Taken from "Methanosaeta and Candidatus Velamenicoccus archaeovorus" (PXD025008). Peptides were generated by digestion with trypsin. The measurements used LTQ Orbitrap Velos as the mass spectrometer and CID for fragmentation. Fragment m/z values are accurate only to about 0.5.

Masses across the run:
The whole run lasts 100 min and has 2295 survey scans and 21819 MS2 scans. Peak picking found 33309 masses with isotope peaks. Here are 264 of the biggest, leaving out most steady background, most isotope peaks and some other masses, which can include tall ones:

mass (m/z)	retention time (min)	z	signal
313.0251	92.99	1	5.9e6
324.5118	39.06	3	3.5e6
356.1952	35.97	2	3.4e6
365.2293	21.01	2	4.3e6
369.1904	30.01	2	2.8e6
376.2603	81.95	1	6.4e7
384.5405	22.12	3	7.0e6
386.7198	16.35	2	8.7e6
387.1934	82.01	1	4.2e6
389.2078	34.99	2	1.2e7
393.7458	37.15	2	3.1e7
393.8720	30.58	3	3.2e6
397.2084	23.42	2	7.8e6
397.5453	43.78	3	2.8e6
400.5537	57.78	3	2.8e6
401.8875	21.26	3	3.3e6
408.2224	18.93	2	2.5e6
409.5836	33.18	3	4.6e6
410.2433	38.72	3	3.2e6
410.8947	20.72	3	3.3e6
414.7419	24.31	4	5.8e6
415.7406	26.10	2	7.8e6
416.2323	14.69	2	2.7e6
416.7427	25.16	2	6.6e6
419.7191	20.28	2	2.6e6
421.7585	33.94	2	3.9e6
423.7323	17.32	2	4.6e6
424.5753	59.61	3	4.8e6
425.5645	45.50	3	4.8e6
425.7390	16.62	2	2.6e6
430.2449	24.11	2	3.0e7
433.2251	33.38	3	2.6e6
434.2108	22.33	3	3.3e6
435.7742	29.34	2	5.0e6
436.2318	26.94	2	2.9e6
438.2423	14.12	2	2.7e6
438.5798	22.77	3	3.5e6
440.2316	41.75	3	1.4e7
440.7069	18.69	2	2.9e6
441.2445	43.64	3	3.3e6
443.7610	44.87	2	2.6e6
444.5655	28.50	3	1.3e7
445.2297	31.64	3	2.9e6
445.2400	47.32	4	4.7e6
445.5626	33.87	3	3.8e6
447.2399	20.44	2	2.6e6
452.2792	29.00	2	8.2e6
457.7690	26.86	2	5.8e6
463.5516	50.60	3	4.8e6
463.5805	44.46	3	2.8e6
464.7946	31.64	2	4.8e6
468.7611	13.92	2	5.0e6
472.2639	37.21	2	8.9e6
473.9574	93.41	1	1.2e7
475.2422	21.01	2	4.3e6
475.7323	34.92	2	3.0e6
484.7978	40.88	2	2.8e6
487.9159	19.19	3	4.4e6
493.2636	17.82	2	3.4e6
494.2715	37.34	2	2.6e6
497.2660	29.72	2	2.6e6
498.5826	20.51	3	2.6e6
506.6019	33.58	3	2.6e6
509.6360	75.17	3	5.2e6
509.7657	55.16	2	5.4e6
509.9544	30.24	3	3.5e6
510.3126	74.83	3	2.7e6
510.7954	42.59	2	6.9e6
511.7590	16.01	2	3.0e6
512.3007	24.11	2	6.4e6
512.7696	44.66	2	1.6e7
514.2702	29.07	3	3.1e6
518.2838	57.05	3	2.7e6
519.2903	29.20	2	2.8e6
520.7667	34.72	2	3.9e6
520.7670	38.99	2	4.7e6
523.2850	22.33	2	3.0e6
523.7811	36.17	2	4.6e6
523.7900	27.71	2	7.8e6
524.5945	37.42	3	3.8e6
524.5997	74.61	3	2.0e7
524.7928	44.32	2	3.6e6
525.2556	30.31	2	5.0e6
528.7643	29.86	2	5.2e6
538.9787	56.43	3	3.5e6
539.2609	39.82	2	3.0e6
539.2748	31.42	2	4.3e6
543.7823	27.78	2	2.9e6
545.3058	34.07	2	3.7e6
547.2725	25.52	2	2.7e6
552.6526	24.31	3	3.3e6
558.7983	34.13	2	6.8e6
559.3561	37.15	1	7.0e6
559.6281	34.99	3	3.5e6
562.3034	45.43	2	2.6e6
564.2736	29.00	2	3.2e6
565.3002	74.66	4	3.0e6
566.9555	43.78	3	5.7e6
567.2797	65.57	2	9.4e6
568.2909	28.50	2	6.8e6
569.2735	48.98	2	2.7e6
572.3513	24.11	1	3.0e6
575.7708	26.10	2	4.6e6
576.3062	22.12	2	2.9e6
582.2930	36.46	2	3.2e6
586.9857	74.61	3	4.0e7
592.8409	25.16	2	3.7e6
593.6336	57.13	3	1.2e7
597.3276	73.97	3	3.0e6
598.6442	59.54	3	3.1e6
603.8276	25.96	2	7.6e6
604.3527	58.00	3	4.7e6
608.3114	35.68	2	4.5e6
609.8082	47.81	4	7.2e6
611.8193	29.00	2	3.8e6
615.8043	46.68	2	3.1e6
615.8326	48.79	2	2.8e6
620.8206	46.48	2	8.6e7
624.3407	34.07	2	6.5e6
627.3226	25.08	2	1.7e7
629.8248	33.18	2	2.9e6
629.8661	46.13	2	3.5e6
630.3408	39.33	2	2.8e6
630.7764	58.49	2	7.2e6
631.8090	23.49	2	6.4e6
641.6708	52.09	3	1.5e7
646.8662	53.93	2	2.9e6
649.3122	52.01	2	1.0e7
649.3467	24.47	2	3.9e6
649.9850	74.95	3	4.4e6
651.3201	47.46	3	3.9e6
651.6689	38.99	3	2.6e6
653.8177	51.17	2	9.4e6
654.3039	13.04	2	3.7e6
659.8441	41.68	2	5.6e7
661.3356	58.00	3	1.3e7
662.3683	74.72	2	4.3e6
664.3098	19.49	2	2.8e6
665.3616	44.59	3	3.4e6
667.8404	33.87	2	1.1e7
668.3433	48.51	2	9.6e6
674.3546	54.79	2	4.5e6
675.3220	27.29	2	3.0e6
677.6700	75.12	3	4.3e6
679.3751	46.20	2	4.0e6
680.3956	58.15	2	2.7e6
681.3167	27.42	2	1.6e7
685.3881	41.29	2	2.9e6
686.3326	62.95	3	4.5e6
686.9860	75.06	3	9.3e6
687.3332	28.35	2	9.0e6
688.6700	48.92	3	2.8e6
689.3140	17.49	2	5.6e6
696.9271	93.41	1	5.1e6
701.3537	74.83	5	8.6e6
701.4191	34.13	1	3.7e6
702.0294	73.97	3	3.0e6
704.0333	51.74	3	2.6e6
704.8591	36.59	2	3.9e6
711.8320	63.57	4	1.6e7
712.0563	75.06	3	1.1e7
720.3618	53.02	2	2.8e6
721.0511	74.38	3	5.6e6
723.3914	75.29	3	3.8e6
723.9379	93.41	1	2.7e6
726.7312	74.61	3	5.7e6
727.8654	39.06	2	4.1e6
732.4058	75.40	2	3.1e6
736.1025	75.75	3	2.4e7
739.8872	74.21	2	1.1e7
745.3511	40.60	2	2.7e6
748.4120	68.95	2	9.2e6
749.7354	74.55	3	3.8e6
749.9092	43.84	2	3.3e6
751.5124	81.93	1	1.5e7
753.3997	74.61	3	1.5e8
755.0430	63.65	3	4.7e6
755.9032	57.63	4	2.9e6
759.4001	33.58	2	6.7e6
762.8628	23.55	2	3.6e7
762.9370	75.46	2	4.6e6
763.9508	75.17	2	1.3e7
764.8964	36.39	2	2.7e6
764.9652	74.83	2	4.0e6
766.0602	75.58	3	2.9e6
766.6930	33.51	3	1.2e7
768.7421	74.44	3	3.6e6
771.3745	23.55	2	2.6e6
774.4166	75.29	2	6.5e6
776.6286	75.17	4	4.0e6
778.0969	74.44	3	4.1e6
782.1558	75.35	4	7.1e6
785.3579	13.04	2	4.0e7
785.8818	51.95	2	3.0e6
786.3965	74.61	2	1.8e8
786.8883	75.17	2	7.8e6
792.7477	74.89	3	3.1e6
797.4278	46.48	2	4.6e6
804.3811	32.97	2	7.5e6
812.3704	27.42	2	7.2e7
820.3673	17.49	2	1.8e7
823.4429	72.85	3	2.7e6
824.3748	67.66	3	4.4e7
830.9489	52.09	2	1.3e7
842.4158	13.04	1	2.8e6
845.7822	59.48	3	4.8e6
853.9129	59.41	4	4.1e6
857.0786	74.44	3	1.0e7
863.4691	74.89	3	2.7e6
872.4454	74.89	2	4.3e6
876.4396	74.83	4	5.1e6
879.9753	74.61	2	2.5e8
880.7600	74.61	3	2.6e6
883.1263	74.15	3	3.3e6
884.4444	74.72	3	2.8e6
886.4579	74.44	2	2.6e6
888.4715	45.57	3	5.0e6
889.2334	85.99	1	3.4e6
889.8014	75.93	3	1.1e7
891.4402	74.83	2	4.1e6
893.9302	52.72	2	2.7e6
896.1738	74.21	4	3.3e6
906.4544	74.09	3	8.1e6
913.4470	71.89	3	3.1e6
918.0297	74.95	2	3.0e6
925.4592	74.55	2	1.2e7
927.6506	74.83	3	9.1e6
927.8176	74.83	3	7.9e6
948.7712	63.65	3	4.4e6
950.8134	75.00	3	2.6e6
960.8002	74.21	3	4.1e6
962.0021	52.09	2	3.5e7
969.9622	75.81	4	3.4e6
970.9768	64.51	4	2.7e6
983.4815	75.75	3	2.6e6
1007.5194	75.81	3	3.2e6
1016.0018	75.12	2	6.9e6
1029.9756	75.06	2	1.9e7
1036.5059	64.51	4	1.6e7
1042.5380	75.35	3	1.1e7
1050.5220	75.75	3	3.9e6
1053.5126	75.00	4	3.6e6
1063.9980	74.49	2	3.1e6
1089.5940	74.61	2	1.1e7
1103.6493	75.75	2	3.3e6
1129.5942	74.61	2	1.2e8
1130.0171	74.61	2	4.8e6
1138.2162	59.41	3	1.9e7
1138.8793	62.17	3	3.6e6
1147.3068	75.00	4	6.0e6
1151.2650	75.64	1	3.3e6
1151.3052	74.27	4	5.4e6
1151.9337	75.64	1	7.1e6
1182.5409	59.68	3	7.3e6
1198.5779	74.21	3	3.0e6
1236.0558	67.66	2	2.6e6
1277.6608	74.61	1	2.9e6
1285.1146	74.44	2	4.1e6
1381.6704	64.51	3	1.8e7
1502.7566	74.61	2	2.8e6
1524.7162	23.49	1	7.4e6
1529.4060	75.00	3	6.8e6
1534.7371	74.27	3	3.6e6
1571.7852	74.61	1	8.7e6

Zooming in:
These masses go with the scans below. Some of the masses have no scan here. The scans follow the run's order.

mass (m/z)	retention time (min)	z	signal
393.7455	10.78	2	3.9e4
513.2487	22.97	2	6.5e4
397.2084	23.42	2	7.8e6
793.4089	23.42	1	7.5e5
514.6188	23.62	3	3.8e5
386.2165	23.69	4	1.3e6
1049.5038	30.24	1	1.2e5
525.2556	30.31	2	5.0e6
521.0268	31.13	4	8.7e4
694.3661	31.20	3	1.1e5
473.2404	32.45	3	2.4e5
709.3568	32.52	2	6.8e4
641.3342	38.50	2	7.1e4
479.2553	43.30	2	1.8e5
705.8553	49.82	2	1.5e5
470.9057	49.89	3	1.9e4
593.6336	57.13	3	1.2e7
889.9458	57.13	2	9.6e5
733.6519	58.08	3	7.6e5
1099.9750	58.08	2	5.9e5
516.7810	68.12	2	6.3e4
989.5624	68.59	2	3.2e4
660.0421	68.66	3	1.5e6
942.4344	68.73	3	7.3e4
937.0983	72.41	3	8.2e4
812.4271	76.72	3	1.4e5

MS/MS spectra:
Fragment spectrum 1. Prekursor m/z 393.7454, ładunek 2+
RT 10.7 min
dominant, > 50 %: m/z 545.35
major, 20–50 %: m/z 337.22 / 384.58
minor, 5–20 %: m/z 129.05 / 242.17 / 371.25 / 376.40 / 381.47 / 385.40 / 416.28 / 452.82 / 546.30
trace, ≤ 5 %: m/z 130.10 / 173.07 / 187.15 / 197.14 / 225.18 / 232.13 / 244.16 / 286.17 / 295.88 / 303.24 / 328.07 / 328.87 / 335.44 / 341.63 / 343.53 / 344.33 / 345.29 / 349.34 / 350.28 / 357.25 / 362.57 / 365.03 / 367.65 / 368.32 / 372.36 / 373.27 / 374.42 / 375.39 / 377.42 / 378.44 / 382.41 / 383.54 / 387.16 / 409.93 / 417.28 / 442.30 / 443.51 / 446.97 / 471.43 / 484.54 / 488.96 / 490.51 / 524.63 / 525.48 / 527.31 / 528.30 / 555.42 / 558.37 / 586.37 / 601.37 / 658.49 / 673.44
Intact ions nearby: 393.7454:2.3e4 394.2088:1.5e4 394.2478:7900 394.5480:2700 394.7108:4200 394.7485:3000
Matched peaks:
* 232.13 = y2
* 242.17 = b2
* 337.22 = y6++
* 345.29 = y3
* 371.25 = b3
* 372.36 = b3 13C
* 384.58 = prec-H2O++
* 416.28 = y4
* 417.28 = y4 13C
* 527.31 = y5-H2O
* 545.35 = y5
* 546.30 = y5 13C
* 555.42 = b5
* 673.44 = y6
What it could be:
1. IKEALGR	80%

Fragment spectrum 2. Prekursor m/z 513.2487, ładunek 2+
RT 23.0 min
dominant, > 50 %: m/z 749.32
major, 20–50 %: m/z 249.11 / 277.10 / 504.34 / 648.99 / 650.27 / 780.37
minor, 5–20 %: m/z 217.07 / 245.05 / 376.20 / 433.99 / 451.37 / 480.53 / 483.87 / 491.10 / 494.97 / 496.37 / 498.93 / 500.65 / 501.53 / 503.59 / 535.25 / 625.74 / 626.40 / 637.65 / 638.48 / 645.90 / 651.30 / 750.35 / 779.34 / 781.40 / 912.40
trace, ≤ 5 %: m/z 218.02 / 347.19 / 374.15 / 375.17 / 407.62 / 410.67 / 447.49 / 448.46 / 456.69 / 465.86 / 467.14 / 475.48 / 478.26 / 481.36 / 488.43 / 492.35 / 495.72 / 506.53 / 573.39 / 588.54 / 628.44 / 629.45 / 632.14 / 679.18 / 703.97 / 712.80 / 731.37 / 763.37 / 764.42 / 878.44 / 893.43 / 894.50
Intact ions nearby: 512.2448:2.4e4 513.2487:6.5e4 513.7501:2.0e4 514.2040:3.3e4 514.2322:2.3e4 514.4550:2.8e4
Matched peaks:
* 249.11 = a2
* 277.10 = b2
* 347.19 = y3
* 376.20 = b3
* 491.10 = b4
* 504.34 = prec-H2O++
* 535.25 = y5
* 650.27 = y6
* 731.37 = y7-H2O
* 749.32 = y7
* 750.35 = y7 13C
* 912.40 = y8
What it could be:
1. IYVDTSGDR	99%

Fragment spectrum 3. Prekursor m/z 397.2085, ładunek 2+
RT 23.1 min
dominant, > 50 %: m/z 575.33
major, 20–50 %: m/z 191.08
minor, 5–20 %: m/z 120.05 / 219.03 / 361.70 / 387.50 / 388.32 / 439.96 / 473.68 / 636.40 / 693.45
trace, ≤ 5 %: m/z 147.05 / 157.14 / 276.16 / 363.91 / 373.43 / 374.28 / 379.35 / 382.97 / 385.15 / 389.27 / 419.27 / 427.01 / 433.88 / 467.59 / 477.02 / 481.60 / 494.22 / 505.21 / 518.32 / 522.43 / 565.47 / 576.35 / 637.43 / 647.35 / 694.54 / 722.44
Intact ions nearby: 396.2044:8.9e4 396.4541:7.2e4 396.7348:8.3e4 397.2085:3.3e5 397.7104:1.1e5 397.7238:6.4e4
Matched peaks:
* 120.05 = Imm-F
* 191.08 = a2
* 219.03 = b2
* 361.70 = y6++
* 388.32 = prec-H2O++
* 389.27 = y3
* 575.33 = y5
* 576.35 = y5 13C
* 647.35 = b6
* 722.44 = y6
What it could be:
1. AFGEIEK	99%

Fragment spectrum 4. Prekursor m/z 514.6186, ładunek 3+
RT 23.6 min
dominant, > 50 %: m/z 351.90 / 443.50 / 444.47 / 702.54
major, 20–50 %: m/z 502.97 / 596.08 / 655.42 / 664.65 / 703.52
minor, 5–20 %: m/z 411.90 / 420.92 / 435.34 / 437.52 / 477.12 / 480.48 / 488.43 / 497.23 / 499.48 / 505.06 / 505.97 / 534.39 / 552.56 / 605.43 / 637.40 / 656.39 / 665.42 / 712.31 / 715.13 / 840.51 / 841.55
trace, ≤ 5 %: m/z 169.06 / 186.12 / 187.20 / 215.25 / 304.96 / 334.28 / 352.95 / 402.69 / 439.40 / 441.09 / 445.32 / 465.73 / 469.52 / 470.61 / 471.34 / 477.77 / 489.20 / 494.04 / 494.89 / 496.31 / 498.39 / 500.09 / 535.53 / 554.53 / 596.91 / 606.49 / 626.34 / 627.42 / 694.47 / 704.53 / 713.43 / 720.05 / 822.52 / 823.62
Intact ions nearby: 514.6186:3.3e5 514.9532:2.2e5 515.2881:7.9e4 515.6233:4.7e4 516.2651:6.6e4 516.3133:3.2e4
Matched peaks:
* 215.25 = b2
* 334.28 = b3-H2O
* 351.90 = y6++
* 411.90 = b8-H2O++
* 420.92 = b8++
* 435.34 = y3
* 439.40 = b4
* 443.50 = y12+++
* 477.12 = y13+++
* 534.39 = y4
* 535.53 = y4 13C
* 552.56 = y10++
* 554.53 = b11++
* 596.08 = y11++
* 605.43 = y5
* 606.49 = y5 13C
* 637.40 = b6-H2O
* 655.42 = b6
* 656.39 = b6 13C
* 664.65 = y12++
* 702.54 = y6
* 703.52 = y6 13C
* 712.31 = b7
* 713.43 = b7 13C
* 715.13 = y13++
* 822.52 = b8-H2O
* 823.62 = b8-H2O 13C
* 840.51 = b8
* 841.55 = b8 13C
What it could be:
1. LTHSTDGKPAVFIR	99%

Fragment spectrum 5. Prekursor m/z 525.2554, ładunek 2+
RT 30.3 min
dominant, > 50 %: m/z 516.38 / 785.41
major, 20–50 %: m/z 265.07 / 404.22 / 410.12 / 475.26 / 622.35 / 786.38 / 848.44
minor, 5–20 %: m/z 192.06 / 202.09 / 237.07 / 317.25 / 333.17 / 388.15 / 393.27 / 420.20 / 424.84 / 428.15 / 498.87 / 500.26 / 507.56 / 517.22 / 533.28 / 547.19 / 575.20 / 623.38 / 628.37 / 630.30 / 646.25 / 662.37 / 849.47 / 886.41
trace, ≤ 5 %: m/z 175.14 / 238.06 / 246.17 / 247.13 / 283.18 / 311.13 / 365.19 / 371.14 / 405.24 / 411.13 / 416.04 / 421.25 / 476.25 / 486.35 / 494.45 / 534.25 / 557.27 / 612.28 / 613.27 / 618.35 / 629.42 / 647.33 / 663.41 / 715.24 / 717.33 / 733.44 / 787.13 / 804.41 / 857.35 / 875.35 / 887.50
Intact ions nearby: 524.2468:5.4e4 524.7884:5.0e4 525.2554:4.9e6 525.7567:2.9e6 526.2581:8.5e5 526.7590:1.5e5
Matched peaks:
* 175.14 = y1
* 237.07 = a2
* 246.17 = y2
* 265.07 = b2
* 317.25 = y3
* 393.27 = y7++
* 404.22 = y4
* 405.24 = y4 13C
* 410.12 = b3-H2O
* 428.15 = b3
* 475.26 = y5
* 476.25 = y5 13C
* 516.38 = prec-H2O++
* 557.27 = b4-H2O
* 575.20 = b4
* 622.35 = y6
* 623.38 = y6 13C
* 646.25 = b5
* 647.33 = b5 13C
* 715.24 = b6-H2O
* 785.41 = y7
* 804.41 = b7
* 857.35 = b8-H2O
* 875.35 = b8
* 886.41 = y8
* 887.50 = y8 13C
What it could be:
1. YTYFASAAR	99%

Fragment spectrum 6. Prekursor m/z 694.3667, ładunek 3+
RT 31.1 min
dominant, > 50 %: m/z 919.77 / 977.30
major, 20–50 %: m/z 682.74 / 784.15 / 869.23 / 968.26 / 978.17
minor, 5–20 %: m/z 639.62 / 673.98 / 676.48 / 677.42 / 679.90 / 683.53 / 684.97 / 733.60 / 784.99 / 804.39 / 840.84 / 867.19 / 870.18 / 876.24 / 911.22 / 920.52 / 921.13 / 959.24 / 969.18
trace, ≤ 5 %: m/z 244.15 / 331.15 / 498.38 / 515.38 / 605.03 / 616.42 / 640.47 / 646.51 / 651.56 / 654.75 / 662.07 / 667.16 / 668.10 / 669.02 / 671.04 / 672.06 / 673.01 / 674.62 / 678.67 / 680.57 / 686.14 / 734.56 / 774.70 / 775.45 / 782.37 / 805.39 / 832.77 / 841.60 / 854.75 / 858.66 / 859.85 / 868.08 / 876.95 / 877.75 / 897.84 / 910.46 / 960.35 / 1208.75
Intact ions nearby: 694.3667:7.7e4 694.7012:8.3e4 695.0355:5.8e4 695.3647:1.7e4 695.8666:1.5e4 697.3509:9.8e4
Matched peaks:
* 244.15 = b2
* 331.15 = y3
* 515.38 = b5
* 605.03 = y11++
* 616.42 = b6
* 733.60 = y14++
* 784.15 = y15++
* 804.39 = y8
* 805.39 = y8 13C
* 840.84 = y16++
* 867.19 = b17-H2O++
* 869.23 = y17++
* 876.24 = b17++
* 919.77 = y18++
* 959.24 = b19-H2O++
* 968.26 = b19++ or y19-H2O++
* 977.30 = y19++
* 1208.75 = y11
What it could be:
1. KDTGITASVTFRPTSTSPSK	99%

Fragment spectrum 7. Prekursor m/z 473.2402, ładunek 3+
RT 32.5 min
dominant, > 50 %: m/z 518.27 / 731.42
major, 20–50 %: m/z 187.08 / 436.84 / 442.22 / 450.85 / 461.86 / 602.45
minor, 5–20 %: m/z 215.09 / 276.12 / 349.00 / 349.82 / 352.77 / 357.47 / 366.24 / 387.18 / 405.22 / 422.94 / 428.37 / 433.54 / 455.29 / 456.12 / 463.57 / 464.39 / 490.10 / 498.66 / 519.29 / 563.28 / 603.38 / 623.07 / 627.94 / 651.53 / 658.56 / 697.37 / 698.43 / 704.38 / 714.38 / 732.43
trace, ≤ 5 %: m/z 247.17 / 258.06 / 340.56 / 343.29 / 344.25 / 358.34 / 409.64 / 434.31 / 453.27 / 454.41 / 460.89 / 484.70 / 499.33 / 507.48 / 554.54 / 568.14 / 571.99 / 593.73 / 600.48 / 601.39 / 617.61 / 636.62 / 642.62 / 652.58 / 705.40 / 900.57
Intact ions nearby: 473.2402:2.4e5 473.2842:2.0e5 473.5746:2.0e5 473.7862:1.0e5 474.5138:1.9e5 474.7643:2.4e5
Matched peaks:
* 187.08 = a2
* 215.09 = b2
* 276.12 = y2
* 343.29 = a3
* 352.77 = y5++
* 387.18 = y3-H2O
* 405.22 = y3
* 409.64 = y6++
* 450.85 = b7++
* 518.27 = y4
* 519.29 = y4 13C
* 563.28 = b9-NH3++ or b9-H2O++
* 571.99 = b9++
* 602.45 = y9++
* 697.37 = b6-NH3
* 704.38 = y5
* 705.40 = y5 13C
* 714.38 = b6
* 900.57 = b7
What it could be:
1. TLRDNNWIEEK	99%

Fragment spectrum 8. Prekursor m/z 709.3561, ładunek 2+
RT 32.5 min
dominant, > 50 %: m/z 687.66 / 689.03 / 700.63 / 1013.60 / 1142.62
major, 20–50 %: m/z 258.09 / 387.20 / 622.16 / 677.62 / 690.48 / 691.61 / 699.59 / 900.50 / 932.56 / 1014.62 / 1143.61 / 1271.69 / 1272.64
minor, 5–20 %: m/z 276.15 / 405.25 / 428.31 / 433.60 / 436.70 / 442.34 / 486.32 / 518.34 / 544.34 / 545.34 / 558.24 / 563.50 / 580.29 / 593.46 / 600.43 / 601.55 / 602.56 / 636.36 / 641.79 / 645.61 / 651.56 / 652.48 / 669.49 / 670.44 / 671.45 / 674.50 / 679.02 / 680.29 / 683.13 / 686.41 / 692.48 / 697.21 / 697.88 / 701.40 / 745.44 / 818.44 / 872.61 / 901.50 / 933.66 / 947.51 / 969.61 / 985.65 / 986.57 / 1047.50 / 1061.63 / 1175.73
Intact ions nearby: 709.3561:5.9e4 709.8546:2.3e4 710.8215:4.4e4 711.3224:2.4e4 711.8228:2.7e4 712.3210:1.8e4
The same neutral mass as scan 7, in a different charge state and at about the same time. The peaks in common include scan 7's b7, y2, y3, y4 and y9++.
Matched peaks:
* 276.15 = y2
* 387.20 = y3-H2O
* 405.25 = y3
* 486.32 = b4
* 518.34 = y4
* 593.46 = y9-H2O++
* 600.43 = b5
* 601.55 = b5 13C
* 602.56 = y9++
* 636.36 = b10++
* 686.41 = y5-H2O or a6
* 700.63 = prec-H2O++
* 818.44 = y6
* 900.50 = b7
* 901.50 = b7 13C
* 932.56 = y7
* 933.66 = y7 13C
* 1013.60 = b8
* 1014.62 = b8 13C
* 1047.50 = y8
* 1142.62 = b9
* 1143.61 = b9 13C
* 1271.69 = b10
* 1272.64 = b10 13C
What it could be:
1. TLRDNNWIEEK	99%

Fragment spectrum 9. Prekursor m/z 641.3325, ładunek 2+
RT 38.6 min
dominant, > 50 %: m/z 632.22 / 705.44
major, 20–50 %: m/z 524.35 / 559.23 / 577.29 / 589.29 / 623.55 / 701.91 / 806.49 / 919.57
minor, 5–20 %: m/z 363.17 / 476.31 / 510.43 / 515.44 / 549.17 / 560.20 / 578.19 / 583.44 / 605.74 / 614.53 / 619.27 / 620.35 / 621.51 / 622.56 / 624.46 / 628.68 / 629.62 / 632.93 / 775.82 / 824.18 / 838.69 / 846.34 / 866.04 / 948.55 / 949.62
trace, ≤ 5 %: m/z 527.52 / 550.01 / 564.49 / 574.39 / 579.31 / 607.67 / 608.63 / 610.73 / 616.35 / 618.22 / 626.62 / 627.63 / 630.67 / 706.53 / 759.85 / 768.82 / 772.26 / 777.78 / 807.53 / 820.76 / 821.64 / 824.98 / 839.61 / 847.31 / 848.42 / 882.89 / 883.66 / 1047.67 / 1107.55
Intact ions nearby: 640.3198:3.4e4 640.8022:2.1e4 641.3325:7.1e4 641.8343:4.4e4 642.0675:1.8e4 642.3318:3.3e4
Matched peaks:
* 363.17 = b3
* 476.31 = b4
* 515.44 = y9-H2O++
* 524.35 = y9++
* 577.29 = b5
* 578.19 = b5 13C
* 632.22 = prec-H2O++
* 705.44 = y6
* 706.53 = y6 13C
* 806.49 = y7
* 807.53 = y7 13C
* 919.57 = y8
* 1047.67 = y9
* 1107.55 = b10
What it could be:
1. AYQLTPTQGFR	99%

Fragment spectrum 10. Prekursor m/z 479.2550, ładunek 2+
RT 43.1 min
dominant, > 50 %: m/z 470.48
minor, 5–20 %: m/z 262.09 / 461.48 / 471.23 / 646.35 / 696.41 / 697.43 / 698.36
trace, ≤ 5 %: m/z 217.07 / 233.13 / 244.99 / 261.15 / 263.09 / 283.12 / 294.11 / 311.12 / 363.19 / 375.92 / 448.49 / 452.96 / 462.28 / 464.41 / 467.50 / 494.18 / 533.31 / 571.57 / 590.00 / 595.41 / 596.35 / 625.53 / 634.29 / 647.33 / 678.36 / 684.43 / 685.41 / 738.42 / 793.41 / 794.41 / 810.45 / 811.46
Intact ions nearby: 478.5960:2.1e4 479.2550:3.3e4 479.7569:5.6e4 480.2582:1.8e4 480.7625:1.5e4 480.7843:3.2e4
Matched peaks:
* 244.99 = b2-NH3
* 262.09 = b2
* 470.48 = prec-H2O++
* 595.41 = y5
* 596.35 = y5 13C
* 646.35 = b6-H2O
* 678.36 = y6-H2O
* 696.41 = y6
* 697.43 = y6 13C
* 810.45 = y7
What it could be:
1. FNTTSLFK	98%

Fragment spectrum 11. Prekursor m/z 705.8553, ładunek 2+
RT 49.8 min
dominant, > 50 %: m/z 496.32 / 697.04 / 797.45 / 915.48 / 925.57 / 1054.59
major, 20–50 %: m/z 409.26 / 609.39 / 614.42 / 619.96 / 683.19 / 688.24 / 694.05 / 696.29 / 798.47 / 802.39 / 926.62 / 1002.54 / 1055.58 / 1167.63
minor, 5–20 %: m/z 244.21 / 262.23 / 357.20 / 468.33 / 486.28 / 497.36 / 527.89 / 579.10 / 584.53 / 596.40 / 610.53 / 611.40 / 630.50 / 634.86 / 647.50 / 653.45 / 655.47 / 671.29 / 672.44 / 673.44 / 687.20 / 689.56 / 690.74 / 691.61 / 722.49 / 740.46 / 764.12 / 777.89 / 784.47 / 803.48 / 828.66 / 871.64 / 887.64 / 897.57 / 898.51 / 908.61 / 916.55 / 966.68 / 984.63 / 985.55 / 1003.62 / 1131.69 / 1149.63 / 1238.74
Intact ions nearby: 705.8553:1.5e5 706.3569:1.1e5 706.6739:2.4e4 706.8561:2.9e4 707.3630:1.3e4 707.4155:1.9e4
Matched peaks:
* 244.21 = b3
* 262.23 = y2
* 357.20 = b4
* 409.26 = y3
* 468.33 = b5-H2O
* 486.28 = b5
* 496.32 = y4
* 497.36 = y4 13C
* 527.89 = y9++
* 584.53 = y10++
* 596.40 = b6-H2O
* 609.39 = y5
* 610.53 = y5 13C
* 614.42 = b6
* 619.96 = y11++
* 653.45 = b7-H2O
* 655.47 = y12++
* 671.29 = b7
* 697.04 = prec-H2O++
* 740.46 = y6
* 784.47 = b8-H2O
* 797.45 = y7
* 798.47 = y7 13C
* 802.39 = b8
* 803.48 = b8 13C
* 897.57 = b9-H2O
* 908.61 = y8-NH3
* 915.48 = b9
* 916.55 = b9 13C
* 925.57 = y8
* 926.62 = y8 13C
* 1002.54 = b10
* 1003.62 = b10 13C
* 1054.59 = y9
* 1055.58 = y9 13C
* 1131.69 = b11-H2O
* 1149.63 = b11
* 1167.63 = y10
* 1238.74 = y11
What it could be:
1. TAALEQGMISFSR	99%

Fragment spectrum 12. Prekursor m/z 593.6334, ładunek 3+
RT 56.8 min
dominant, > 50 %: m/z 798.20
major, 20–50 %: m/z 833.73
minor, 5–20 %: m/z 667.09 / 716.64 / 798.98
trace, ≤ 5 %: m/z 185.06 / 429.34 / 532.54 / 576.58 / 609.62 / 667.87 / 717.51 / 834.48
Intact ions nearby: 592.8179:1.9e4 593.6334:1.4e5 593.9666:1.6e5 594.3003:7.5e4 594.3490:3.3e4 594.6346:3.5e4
Matched peaks:
* 185.06 = b2
* 532.54 = y13+++
* 667.09 = y11++
* 716.64 = y12++
* 798.20 = y13++
* 833.73 = y14++
What it could be:
1. IAYVDLSSTFDKYEK	90%

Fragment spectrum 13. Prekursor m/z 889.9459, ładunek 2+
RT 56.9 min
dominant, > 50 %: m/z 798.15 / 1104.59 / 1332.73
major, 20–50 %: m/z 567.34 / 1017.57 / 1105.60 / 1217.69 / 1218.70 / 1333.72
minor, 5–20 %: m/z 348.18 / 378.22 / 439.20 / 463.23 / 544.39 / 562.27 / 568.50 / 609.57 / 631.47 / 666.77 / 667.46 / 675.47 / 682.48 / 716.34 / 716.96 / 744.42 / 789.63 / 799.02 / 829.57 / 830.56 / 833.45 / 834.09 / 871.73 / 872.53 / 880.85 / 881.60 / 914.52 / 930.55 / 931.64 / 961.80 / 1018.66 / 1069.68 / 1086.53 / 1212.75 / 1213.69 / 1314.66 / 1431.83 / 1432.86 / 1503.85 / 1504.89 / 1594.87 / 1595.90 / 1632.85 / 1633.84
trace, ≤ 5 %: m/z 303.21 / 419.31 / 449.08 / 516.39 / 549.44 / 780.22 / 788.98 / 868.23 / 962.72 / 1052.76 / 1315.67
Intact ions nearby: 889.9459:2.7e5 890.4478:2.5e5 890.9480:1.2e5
Same neutral mass as scan 12, in a different charge state and at about the same time. Shared peaks include that scan's y11++, y12++, y13++ and y14++.
Matched peaks:
* 348.18 = b3
* 419.31 = a4
* 439.20 = y3
* 544.39 = b5-H2O
* 549.44 = y4-H2O
* 562.27 = b5
* 567.34 = y4
* 568.50 = y4 13C
* 609.57 = y10++
* 666.77 = y11++
* 675.47 = b6
* 682.48 = y5
* 716.34 = y12++
* 744.42 = b7-H2O
* 788.98 = y13-H2O++
* 798.15 = y13++
* 829.57 = y6
* 830.56 = y6 13C
* 833.45 = y14++
* 880.85 = prec-H2O++
* 930.55 = y7
* 931.64 = y7 13C
* 1017.57 = y8
* 1018.66 = y8 13C
* 1069.68 = a10
* 1086.53 = y9-H2O
* 1104.59 = y9
* 1105.60 = y9 13C
* 1212.75 = b11
* 1213.69 = b11 13C
* 1217.69 = y10
* 1218.70 = y10 13C
* 1314.66 = y11-H2O
* 1332.73 = y11
* 1333.72 = y11 13C
* 1431.83 = y12
* 1432.86 = y12 13C
* 1503.85 = b13
* 1504.89 = b13 13C
* 1594.87 = y13
* 1595.90 = y13 13C
* 1632.85 = b14
* 1633.84 = b14 13C
What it could be:
1. IAYVDLSSTFDKYEK	99%

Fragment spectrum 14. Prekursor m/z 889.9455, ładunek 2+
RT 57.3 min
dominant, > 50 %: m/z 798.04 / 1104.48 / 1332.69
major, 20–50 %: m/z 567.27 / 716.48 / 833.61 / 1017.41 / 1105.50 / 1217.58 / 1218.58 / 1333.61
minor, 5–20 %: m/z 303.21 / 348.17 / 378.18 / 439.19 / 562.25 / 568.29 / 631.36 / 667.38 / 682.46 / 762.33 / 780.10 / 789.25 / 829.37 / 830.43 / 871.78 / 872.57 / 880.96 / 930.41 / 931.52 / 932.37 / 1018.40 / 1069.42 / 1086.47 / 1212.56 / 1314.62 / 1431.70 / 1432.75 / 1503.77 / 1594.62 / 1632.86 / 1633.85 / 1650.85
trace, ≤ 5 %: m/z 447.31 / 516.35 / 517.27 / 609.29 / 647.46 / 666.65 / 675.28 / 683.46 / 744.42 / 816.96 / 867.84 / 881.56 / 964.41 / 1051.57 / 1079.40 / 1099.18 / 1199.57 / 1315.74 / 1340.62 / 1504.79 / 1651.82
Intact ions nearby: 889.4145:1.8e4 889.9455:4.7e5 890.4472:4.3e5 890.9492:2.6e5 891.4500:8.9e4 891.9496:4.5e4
The same precursor as scan 13 and at about the same time. The peaks in common include scan 13's y10, y10++, y11, y12, y12++, y13, y13++ and y14++.
Matched peaks:
* 348.17 = b3
* 439.19 = y3
* 447.31 = b4
* 562.25 = b5
* 567.27 = y4
* 568.29 = y4 13C
* 609.29 = y10++
* 647.46 = a6
* 675.28 = b6
* 682.46 = y5
* 716.48 = y12++
* 744.42 = b7-H2O
* 762.33 = b7
* 798.04 = y13++
* 829.37 = y6
* 830.43 = y6 13C
* 833.61 = y14++
* 880.96 = prec-H2O++
* 930.41 = y7
* 931.52 = y7 13C
* 1017.41 = y8
* 1018.40 = y8 13C
* 1086.47 = y9-H2O
* 1104.48 = y9
* 1105.50 = y9 13C
* 1199.57 = y10-H2O
* 1212.56 = b11
* 1217.58 = y10
* 1218.58 = y10 13C
* 1314.62 = y11-H2O
* 1315.74 = y11-H2O 13C
* 1332.69 = y11
* 1333.61 = y11 13C
* 1340.62 = b12
* 1431.70 = y12
* 1432.75 = y12 13C
* 1503.77 = b13
* 1504.79 = b13 13C
* 1594.62 = y13
* 1632.86 = b14
* 1633.85 = b14 13C
What it could be:
1. IAYVDLSSTFDKYEK	99%

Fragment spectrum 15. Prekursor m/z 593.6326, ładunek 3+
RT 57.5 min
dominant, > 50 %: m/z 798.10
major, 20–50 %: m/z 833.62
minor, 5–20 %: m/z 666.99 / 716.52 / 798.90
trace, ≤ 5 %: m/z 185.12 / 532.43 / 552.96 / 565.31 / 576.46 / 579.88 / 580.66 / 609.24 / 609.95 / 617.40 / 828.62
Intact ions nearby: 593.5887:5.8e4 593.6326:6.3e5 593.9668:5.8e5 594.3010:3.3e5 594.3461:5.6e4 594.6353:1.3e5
Same neutral mass as scan 14, at another charge and at about the same time. Recurring here: scan 14's y12++, y13++ and y14++.
Matched peaks:
* 185.12 = b2
* 532.43 = y13+++
* 666.99 = y11++
* 716.52 = y12++
* 798.10 = y13++
* 833.62 = y14++
What it could be:
1. IAYVDLSSTFDKYEK	90%

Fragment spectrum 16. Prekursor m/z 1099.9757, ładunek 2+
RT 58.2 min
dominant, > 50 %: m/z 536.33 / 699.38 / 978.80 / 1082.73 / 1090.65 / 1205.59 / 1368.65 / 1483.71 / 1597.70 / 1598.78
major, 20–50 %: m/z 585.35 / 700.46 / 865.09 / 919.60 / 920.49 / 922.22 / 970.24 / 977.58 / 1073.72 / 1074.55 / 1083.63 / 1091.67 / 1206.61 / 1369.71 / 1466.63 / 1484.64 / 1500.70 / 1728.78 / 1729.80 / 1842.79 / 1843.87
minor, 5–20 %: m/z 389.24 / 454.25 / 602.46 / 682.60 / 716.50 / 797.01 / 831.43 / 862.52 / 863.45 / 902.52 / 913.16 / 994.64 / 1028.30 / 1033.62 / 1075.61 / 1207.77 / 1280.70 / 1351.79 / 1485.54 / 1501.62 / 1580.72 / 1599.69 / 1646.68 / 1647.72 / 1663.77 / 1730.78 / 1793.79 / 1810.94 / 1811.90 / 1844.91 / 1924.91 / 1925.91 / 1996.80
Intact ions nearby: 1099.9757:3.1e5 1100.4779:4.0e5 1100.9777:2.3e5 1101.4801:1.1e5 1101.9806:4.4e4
Matched peaks:
* 389.24 = y4
* 454.25 = b5-NH3
* 536.33 = y5
* 585.35 = b6-NH3
* 602.46 = b6
* 699.38 = y6
* 700.46 = y6 13C
* 716.50 = b7
* 831.43 = b8
* 862.52 = y7
* 863.45 = y7 13C
* 865.09 = y15++
* 902.52 = y8-NH3
* 913.16 = y16-H2O++
* 919.60 = y8
* 920.49 = y8 13C
* 922.22 = y16++
* 977.58 = b9-NH3
* 978.80 = y17++
* 994.64 = b9
* 1028.30 = y18++
* 1033.62 = y9
* 1090.65 = y10
* 1091.67 = y10 13C
* 1205.59 = y11
* 1206.61 = y11 13C
* 1280.70 = b12
* 1368.65 = y12
* 1369.71 = y12 13C
* 1466.63 = y13-NH3
* 1483.71 = y13
* 1484.64 = y13 13C
* 1500.70 = b14
* 1501.62 = b14 13C
* 1580.72 = y14-NH3
* 1597.70 = y14
* 1598.78 = y14 13C
* 1646.68 = b15-NH3
* 1647.72 = b15-NH3 13C
* 1663.77 = b15
* 1728.78 = y15
* 1729.80 = y15 13C
* 1793.79 = b16-NH3
* 1842.79 = y16
* 1843.87 = y16 13C
* 1924.91 = b17
* 1925.91 = b17 13C
What it could be:
1. SGVLNMNDYDGNGYYFNAGK	99%

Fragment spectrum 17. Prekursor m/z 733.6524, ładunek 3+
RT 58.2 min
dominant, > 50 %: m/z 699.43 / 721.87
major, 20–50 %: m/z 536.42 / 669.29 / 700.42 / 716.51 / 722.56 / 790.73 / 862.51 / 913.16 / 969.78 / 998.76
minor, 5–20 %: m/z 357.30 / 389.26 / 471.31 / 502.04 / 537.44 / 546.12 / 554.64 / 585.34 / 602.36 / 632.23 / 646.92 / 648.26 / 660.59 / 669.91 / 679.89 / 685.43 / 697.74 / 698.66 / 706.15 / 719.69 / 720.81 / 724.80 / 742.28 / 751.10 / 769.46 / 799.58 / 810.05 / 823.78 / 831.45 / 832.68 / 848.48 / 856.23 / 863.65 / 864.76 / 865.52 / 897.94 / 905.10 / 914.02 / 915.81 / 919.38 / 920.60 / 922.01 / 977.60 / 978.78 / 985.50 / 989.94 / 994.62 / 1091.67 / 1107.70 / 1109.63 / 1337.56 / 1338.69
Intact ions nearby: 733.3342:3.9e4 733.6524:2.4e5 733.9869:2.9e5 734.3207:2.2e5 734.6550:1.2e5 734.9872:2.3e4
Same neutral mass as scan 16, in a different charge state and at about the same time. Shared peaks include that scan's y4, y5, y6, y7, y8, y15++, y16++ and y17++.
Matched peaks:
* 357.30 = b4
* 389.26 = y4
* 471.31 = b5
* 536.42 = y5
* 537.44 = y5 13C
* 546.12 = y10++
* 585.34 = b6-NH3
* 602.36 = b6
* 660.59 = b13-H2O++
* 669.29 = b13++
* 699.43 = y6
* 700.42 = y6 13C
* 716.51 = b7
* 751.10 = b14++
* 799.58 = y14++
* 831.45 = b8
* 832.68 = b15++
* 862.51 = y7
* 863.65 = y7 13C
* 864.76 = y15++
* 913.16 = y16-H2O++
* 919.38 = y8
* 922.01 = y16++
* 978.78 = y17++
* 994.62 = b9
* 998.76 = b18++
* 1109.63 = b10
* 1337.56 = b13
* 1338.69 = b13 13C
What it could be:
1. SGVLNMNDYDGNGYYFNAGK	99%

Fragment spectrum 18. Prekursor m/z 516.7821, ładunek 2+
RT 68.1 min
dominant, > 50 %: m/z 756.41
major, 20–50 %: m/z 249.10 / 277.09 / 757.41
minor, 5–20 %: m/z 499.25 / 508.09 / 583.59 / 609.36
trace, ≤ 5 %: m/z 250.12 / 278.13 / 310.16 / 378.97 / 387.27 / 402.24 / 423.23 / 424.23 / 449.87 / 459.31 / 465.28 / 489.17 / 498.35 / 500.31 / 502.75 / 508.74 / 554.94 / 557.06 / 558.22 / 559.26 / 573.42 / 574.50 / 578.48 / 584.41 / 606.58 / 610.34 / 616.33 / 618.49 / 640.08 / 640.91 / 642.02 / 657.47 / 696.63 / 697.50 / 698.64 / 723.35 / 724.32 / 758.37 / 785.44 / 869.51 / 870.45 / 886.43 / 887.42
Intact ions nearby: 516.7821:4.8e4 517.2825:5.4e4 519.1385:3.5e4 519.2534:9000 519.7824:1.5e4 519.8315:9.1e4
Matched peaks:
* 249.10 = a2
* 277.09 = b2
* 310.16 = y2
* 423.23 = y3
* 424.23 = b3
* 609.36 = y4
* 610.34 = b4
* 723.35 = b5
* 724.32 = b5 13C
* 756.41 = y5
* 757.41 = y5 13C
* 869.51 = y6
* 886.43 = b6
* 887.42 = b6 13C
What it could be:
1. YLFWLYK	99%

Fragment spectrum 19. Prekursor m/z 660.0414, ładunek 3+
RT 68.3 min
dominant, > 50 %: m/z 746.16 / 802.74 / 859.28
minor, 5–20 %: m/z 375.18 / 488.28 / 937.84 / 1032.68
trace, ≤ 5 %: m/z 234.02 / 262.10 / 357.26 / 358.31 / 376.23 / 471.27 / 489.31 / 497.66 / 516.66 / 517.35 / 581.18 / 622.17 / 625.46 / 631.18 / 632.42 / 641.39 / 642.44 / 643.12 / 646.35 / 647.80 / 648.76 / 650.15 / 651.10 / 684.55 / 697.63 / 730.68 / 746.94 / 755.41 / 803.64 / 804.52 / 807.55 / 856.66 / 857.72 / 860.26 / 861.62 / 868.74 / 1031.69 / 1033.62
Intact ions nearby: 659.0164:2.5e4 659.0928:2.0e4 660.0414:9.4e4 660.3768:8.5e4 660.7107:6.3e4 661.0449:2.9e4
Matched peaks:
* 234.02 = a2
* 262.10 = b2
* 375.18 = b3
* 376.23 = b3 13C
* 488.28 = b4
* 489.31 = b4 13C
* 622.17 = y17+++
* 647.80 = b12++
* 746.16 = y14++
* 802.74 = y15++
* 859.28 = y16++
What it could be:
1. NFLLPQNLAVIATDHALK	90%

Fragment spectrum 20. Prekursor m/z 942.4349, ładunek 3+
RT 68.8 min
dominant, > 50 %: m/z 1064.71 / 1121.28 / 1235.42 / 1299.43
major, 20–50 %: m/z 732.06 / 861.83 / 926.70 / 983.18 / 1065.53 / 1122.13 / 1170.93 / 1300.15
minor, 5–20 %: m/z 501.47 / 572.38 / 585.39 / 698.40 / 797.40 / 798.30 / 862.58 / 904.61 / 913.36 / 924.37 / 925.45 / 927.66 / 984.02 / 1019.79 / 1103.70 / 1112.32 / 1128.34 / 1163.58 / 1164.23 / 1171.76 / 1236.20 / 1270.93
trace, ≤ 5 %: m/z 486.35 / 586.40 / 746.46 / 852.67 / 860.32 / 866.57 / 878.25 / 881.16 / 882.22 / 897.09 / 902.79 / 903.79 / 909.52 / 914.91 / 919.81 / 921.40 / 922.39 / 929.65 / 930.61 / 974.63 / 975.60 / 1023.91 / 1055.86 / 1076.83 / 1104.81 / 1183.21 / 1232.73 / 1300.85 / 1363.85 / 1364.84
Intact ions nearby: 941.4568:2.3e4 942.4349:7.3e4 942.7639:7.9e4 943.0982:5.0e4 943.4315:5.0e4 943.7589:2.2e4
Matched peaks:
* 486.35 = b5
* 585.39 = b6
* 586.40 = b6 13C
* 698.40 = b7
* 732.06 = y13++
* 797.40 = y14++
* 861.83 = y15++
* 924.37 = b16++
* 926.70 = y16++
* 974.63 = b9
* 975.60 = b9 13C
* 983.18 = y17++
* 1064.71 = y18++
* 1103.70 = b10
* 1104.81 = b10 13C
* 1121.28 = y19++
* 1170.93 = y20++
* 1232.73 = b11
* 1235.42 = y21++
* 1270.93 = y22++
* 1299.43 = y23++
* 1363.85 = b12
* 1364.84 = b12 13C
What it could be:
1. DIGAEVIYLEEMPEEERGEM[Oxidation]KAEAA	95%

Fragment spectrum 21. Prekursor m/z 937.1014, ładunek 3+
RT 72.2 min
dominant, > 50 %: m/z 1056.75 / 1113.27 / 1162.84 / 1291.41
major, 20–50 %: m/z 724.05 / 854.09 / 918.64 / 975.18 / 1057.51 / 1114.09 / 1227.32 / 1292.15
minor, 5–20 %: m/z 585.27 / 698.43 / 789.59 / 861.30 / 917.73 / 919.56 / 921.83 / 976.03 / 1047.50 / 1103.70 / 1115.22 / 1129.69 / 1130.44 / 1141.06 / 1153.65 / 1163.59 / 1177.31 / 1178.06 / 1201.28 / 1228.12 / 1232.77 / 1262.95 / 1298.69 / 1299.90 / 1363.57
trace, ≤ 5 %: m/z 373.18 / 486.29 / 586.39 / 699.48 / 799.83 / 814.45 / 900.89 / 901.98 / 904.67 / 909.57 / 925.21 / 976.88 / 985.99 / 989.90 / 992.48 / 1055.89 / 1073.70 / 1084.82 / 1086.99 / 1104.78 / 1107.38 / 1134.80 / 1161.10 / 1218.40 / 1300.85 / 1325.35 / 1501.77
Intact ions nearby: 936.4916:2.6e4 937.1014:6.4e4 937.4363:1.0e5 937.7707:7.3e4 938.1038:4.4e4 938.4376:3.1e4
Against scan 20, the neutral mass is about 16.00 Da lighter. Shared peaks include scan 20's b5, b6, b7, b10, b11 and b12. Shifted by that mass, divided by the ion's charge: that scan's y13++ to 724.05, y14++ to 789.59, y15++ to 854.09, y16++ to 918.64, y17++ to 975.18.
Matched peaks:
* 486.29 = b5
* 585.27 = b6
* 586.39 = b6 13C
* 698.43 = b7
* 699.48 = b7 13C
* 724.05 = y13++
* 789.59 = y14++
* 854.09 = y15++
* 861.30 = b8 or y23+++
* 918.64 = y16++
* 975.18 = y17++
* 1056.75 = y18++
* 1103.70 = b10
* 1104.78 = b10 13C
* 1113.27 = y19++
* 1153.65 = y20-H2O++
* 1161.10 = b20++
* 1162.84 = y20++
* 1227.32 = y21++
* 1232.77 = b11
* 1262.95 = y22++
* 1291.41 = y23++
* 1325.35 = b23++
* 1363.57 = b12
What it could be:
1. DIGAEVIYLEEMPEEERGEMKAEAA	99%

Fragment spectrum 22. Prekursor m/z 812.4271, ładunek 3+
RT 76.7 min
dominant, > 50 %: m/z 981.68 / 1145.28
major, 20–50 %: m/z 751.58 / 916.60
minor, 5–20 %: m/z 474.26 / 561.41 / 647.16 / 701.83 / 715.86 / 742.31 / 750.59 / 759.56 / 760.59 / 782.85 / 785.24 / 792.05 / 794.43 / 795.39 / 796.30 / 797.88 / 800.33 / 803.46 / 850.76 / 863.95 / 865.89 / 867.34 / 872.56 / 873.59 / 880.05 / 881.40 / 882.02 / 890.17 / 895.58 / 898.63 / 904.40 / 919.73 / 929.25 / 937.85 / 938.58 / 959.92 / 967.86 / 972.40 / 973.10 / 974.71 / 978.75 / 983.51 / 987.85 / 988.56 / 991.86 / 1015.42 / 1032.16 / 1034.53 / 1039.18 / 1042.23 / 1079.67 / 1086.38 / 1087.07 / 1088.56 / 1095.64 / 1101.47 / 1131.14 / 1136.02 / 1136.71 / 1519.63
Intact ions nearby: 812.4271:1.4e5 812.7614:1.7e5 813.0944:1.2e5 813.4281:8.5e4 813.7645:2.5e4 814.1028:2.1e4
Matched peaks:
* 474.26 = y4
* 561.41 = y5
* 701.83 = b12-H2O++
* 751.58 = b13-H2O++
* 803.46 = y7
* 872.56 = b15-H2O++
* 881.40 = b15++
* 898.63 = y8-H2O
* 916.60 = y8
* 929.25 = b16-H2O++
* 937.85 = b16++
* 972.40 = b8 or b17-H2O++
* 981.68 = b17++
* 1015.42 = y9
* 1039.18 = b18++
* 1095.64 = b19++
* 1101.47 = b9
* 1136.02 = b20-H2O++
* 1145.28 = b20++
* 1519.63 = b13
What it could be:
1. IEDMIKEIESMTVLELSDLVK	99%

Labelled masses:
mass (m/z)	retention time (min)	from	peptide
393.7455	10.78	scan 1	IKEALGR (uncertain)
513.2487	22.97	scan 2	IYVDTSGDR
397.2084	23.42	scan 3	AFGEIEK
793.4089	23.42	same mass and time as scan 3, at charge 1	AFGEIEK
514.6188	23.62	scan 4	LTHSTDGKPAVFIR
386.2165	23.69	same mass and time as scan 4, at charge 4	LTHSTDGKPAVFIR
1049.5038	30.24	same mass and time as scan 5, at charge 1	YTYFASAAR
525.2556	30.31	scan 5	YTYFASAAR
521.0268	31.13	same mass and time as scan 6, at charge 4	KDTGITASVTFRPTSTSPSK
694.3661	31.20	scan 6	KDTGITASVTFRPTSTSPSK
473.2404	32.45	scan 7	TLRDNNWIEEK
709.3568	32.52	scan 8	TLRDNNWIEEK
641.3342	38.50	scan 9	AYQLTPTQGFR
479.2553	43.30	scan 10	FNTTSLFK
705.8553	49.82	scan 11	TAALEQGMISFSR
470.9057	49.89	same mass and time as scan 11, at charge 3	TAALEQGMISFSR
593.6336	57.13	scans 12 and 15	IAYVDLSSTFDKYEK
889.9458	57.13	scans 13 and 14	IAYVDLSSTFDKYEK
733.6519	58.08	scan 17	SGVLNMNDYDGNGYYFNAGK
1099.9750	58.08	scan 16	SGVLNMNDYDGNGYYFNAGK
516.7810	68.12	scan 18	YLFWLYK
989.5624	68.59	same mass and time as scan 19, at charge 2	NFLLPQNLAVIATDHALK
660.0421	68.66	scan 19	NFLLPQNLAVIATDHALK
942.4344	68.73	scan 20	DIGAEVIYLEEMPEEERGEM[Oxidation]KAEAA
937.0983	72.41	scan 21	DIGAEVIYLEEMPEEERGEMKAEAA
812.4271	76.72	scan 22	IEDMIKEIESMTVLELSDLVK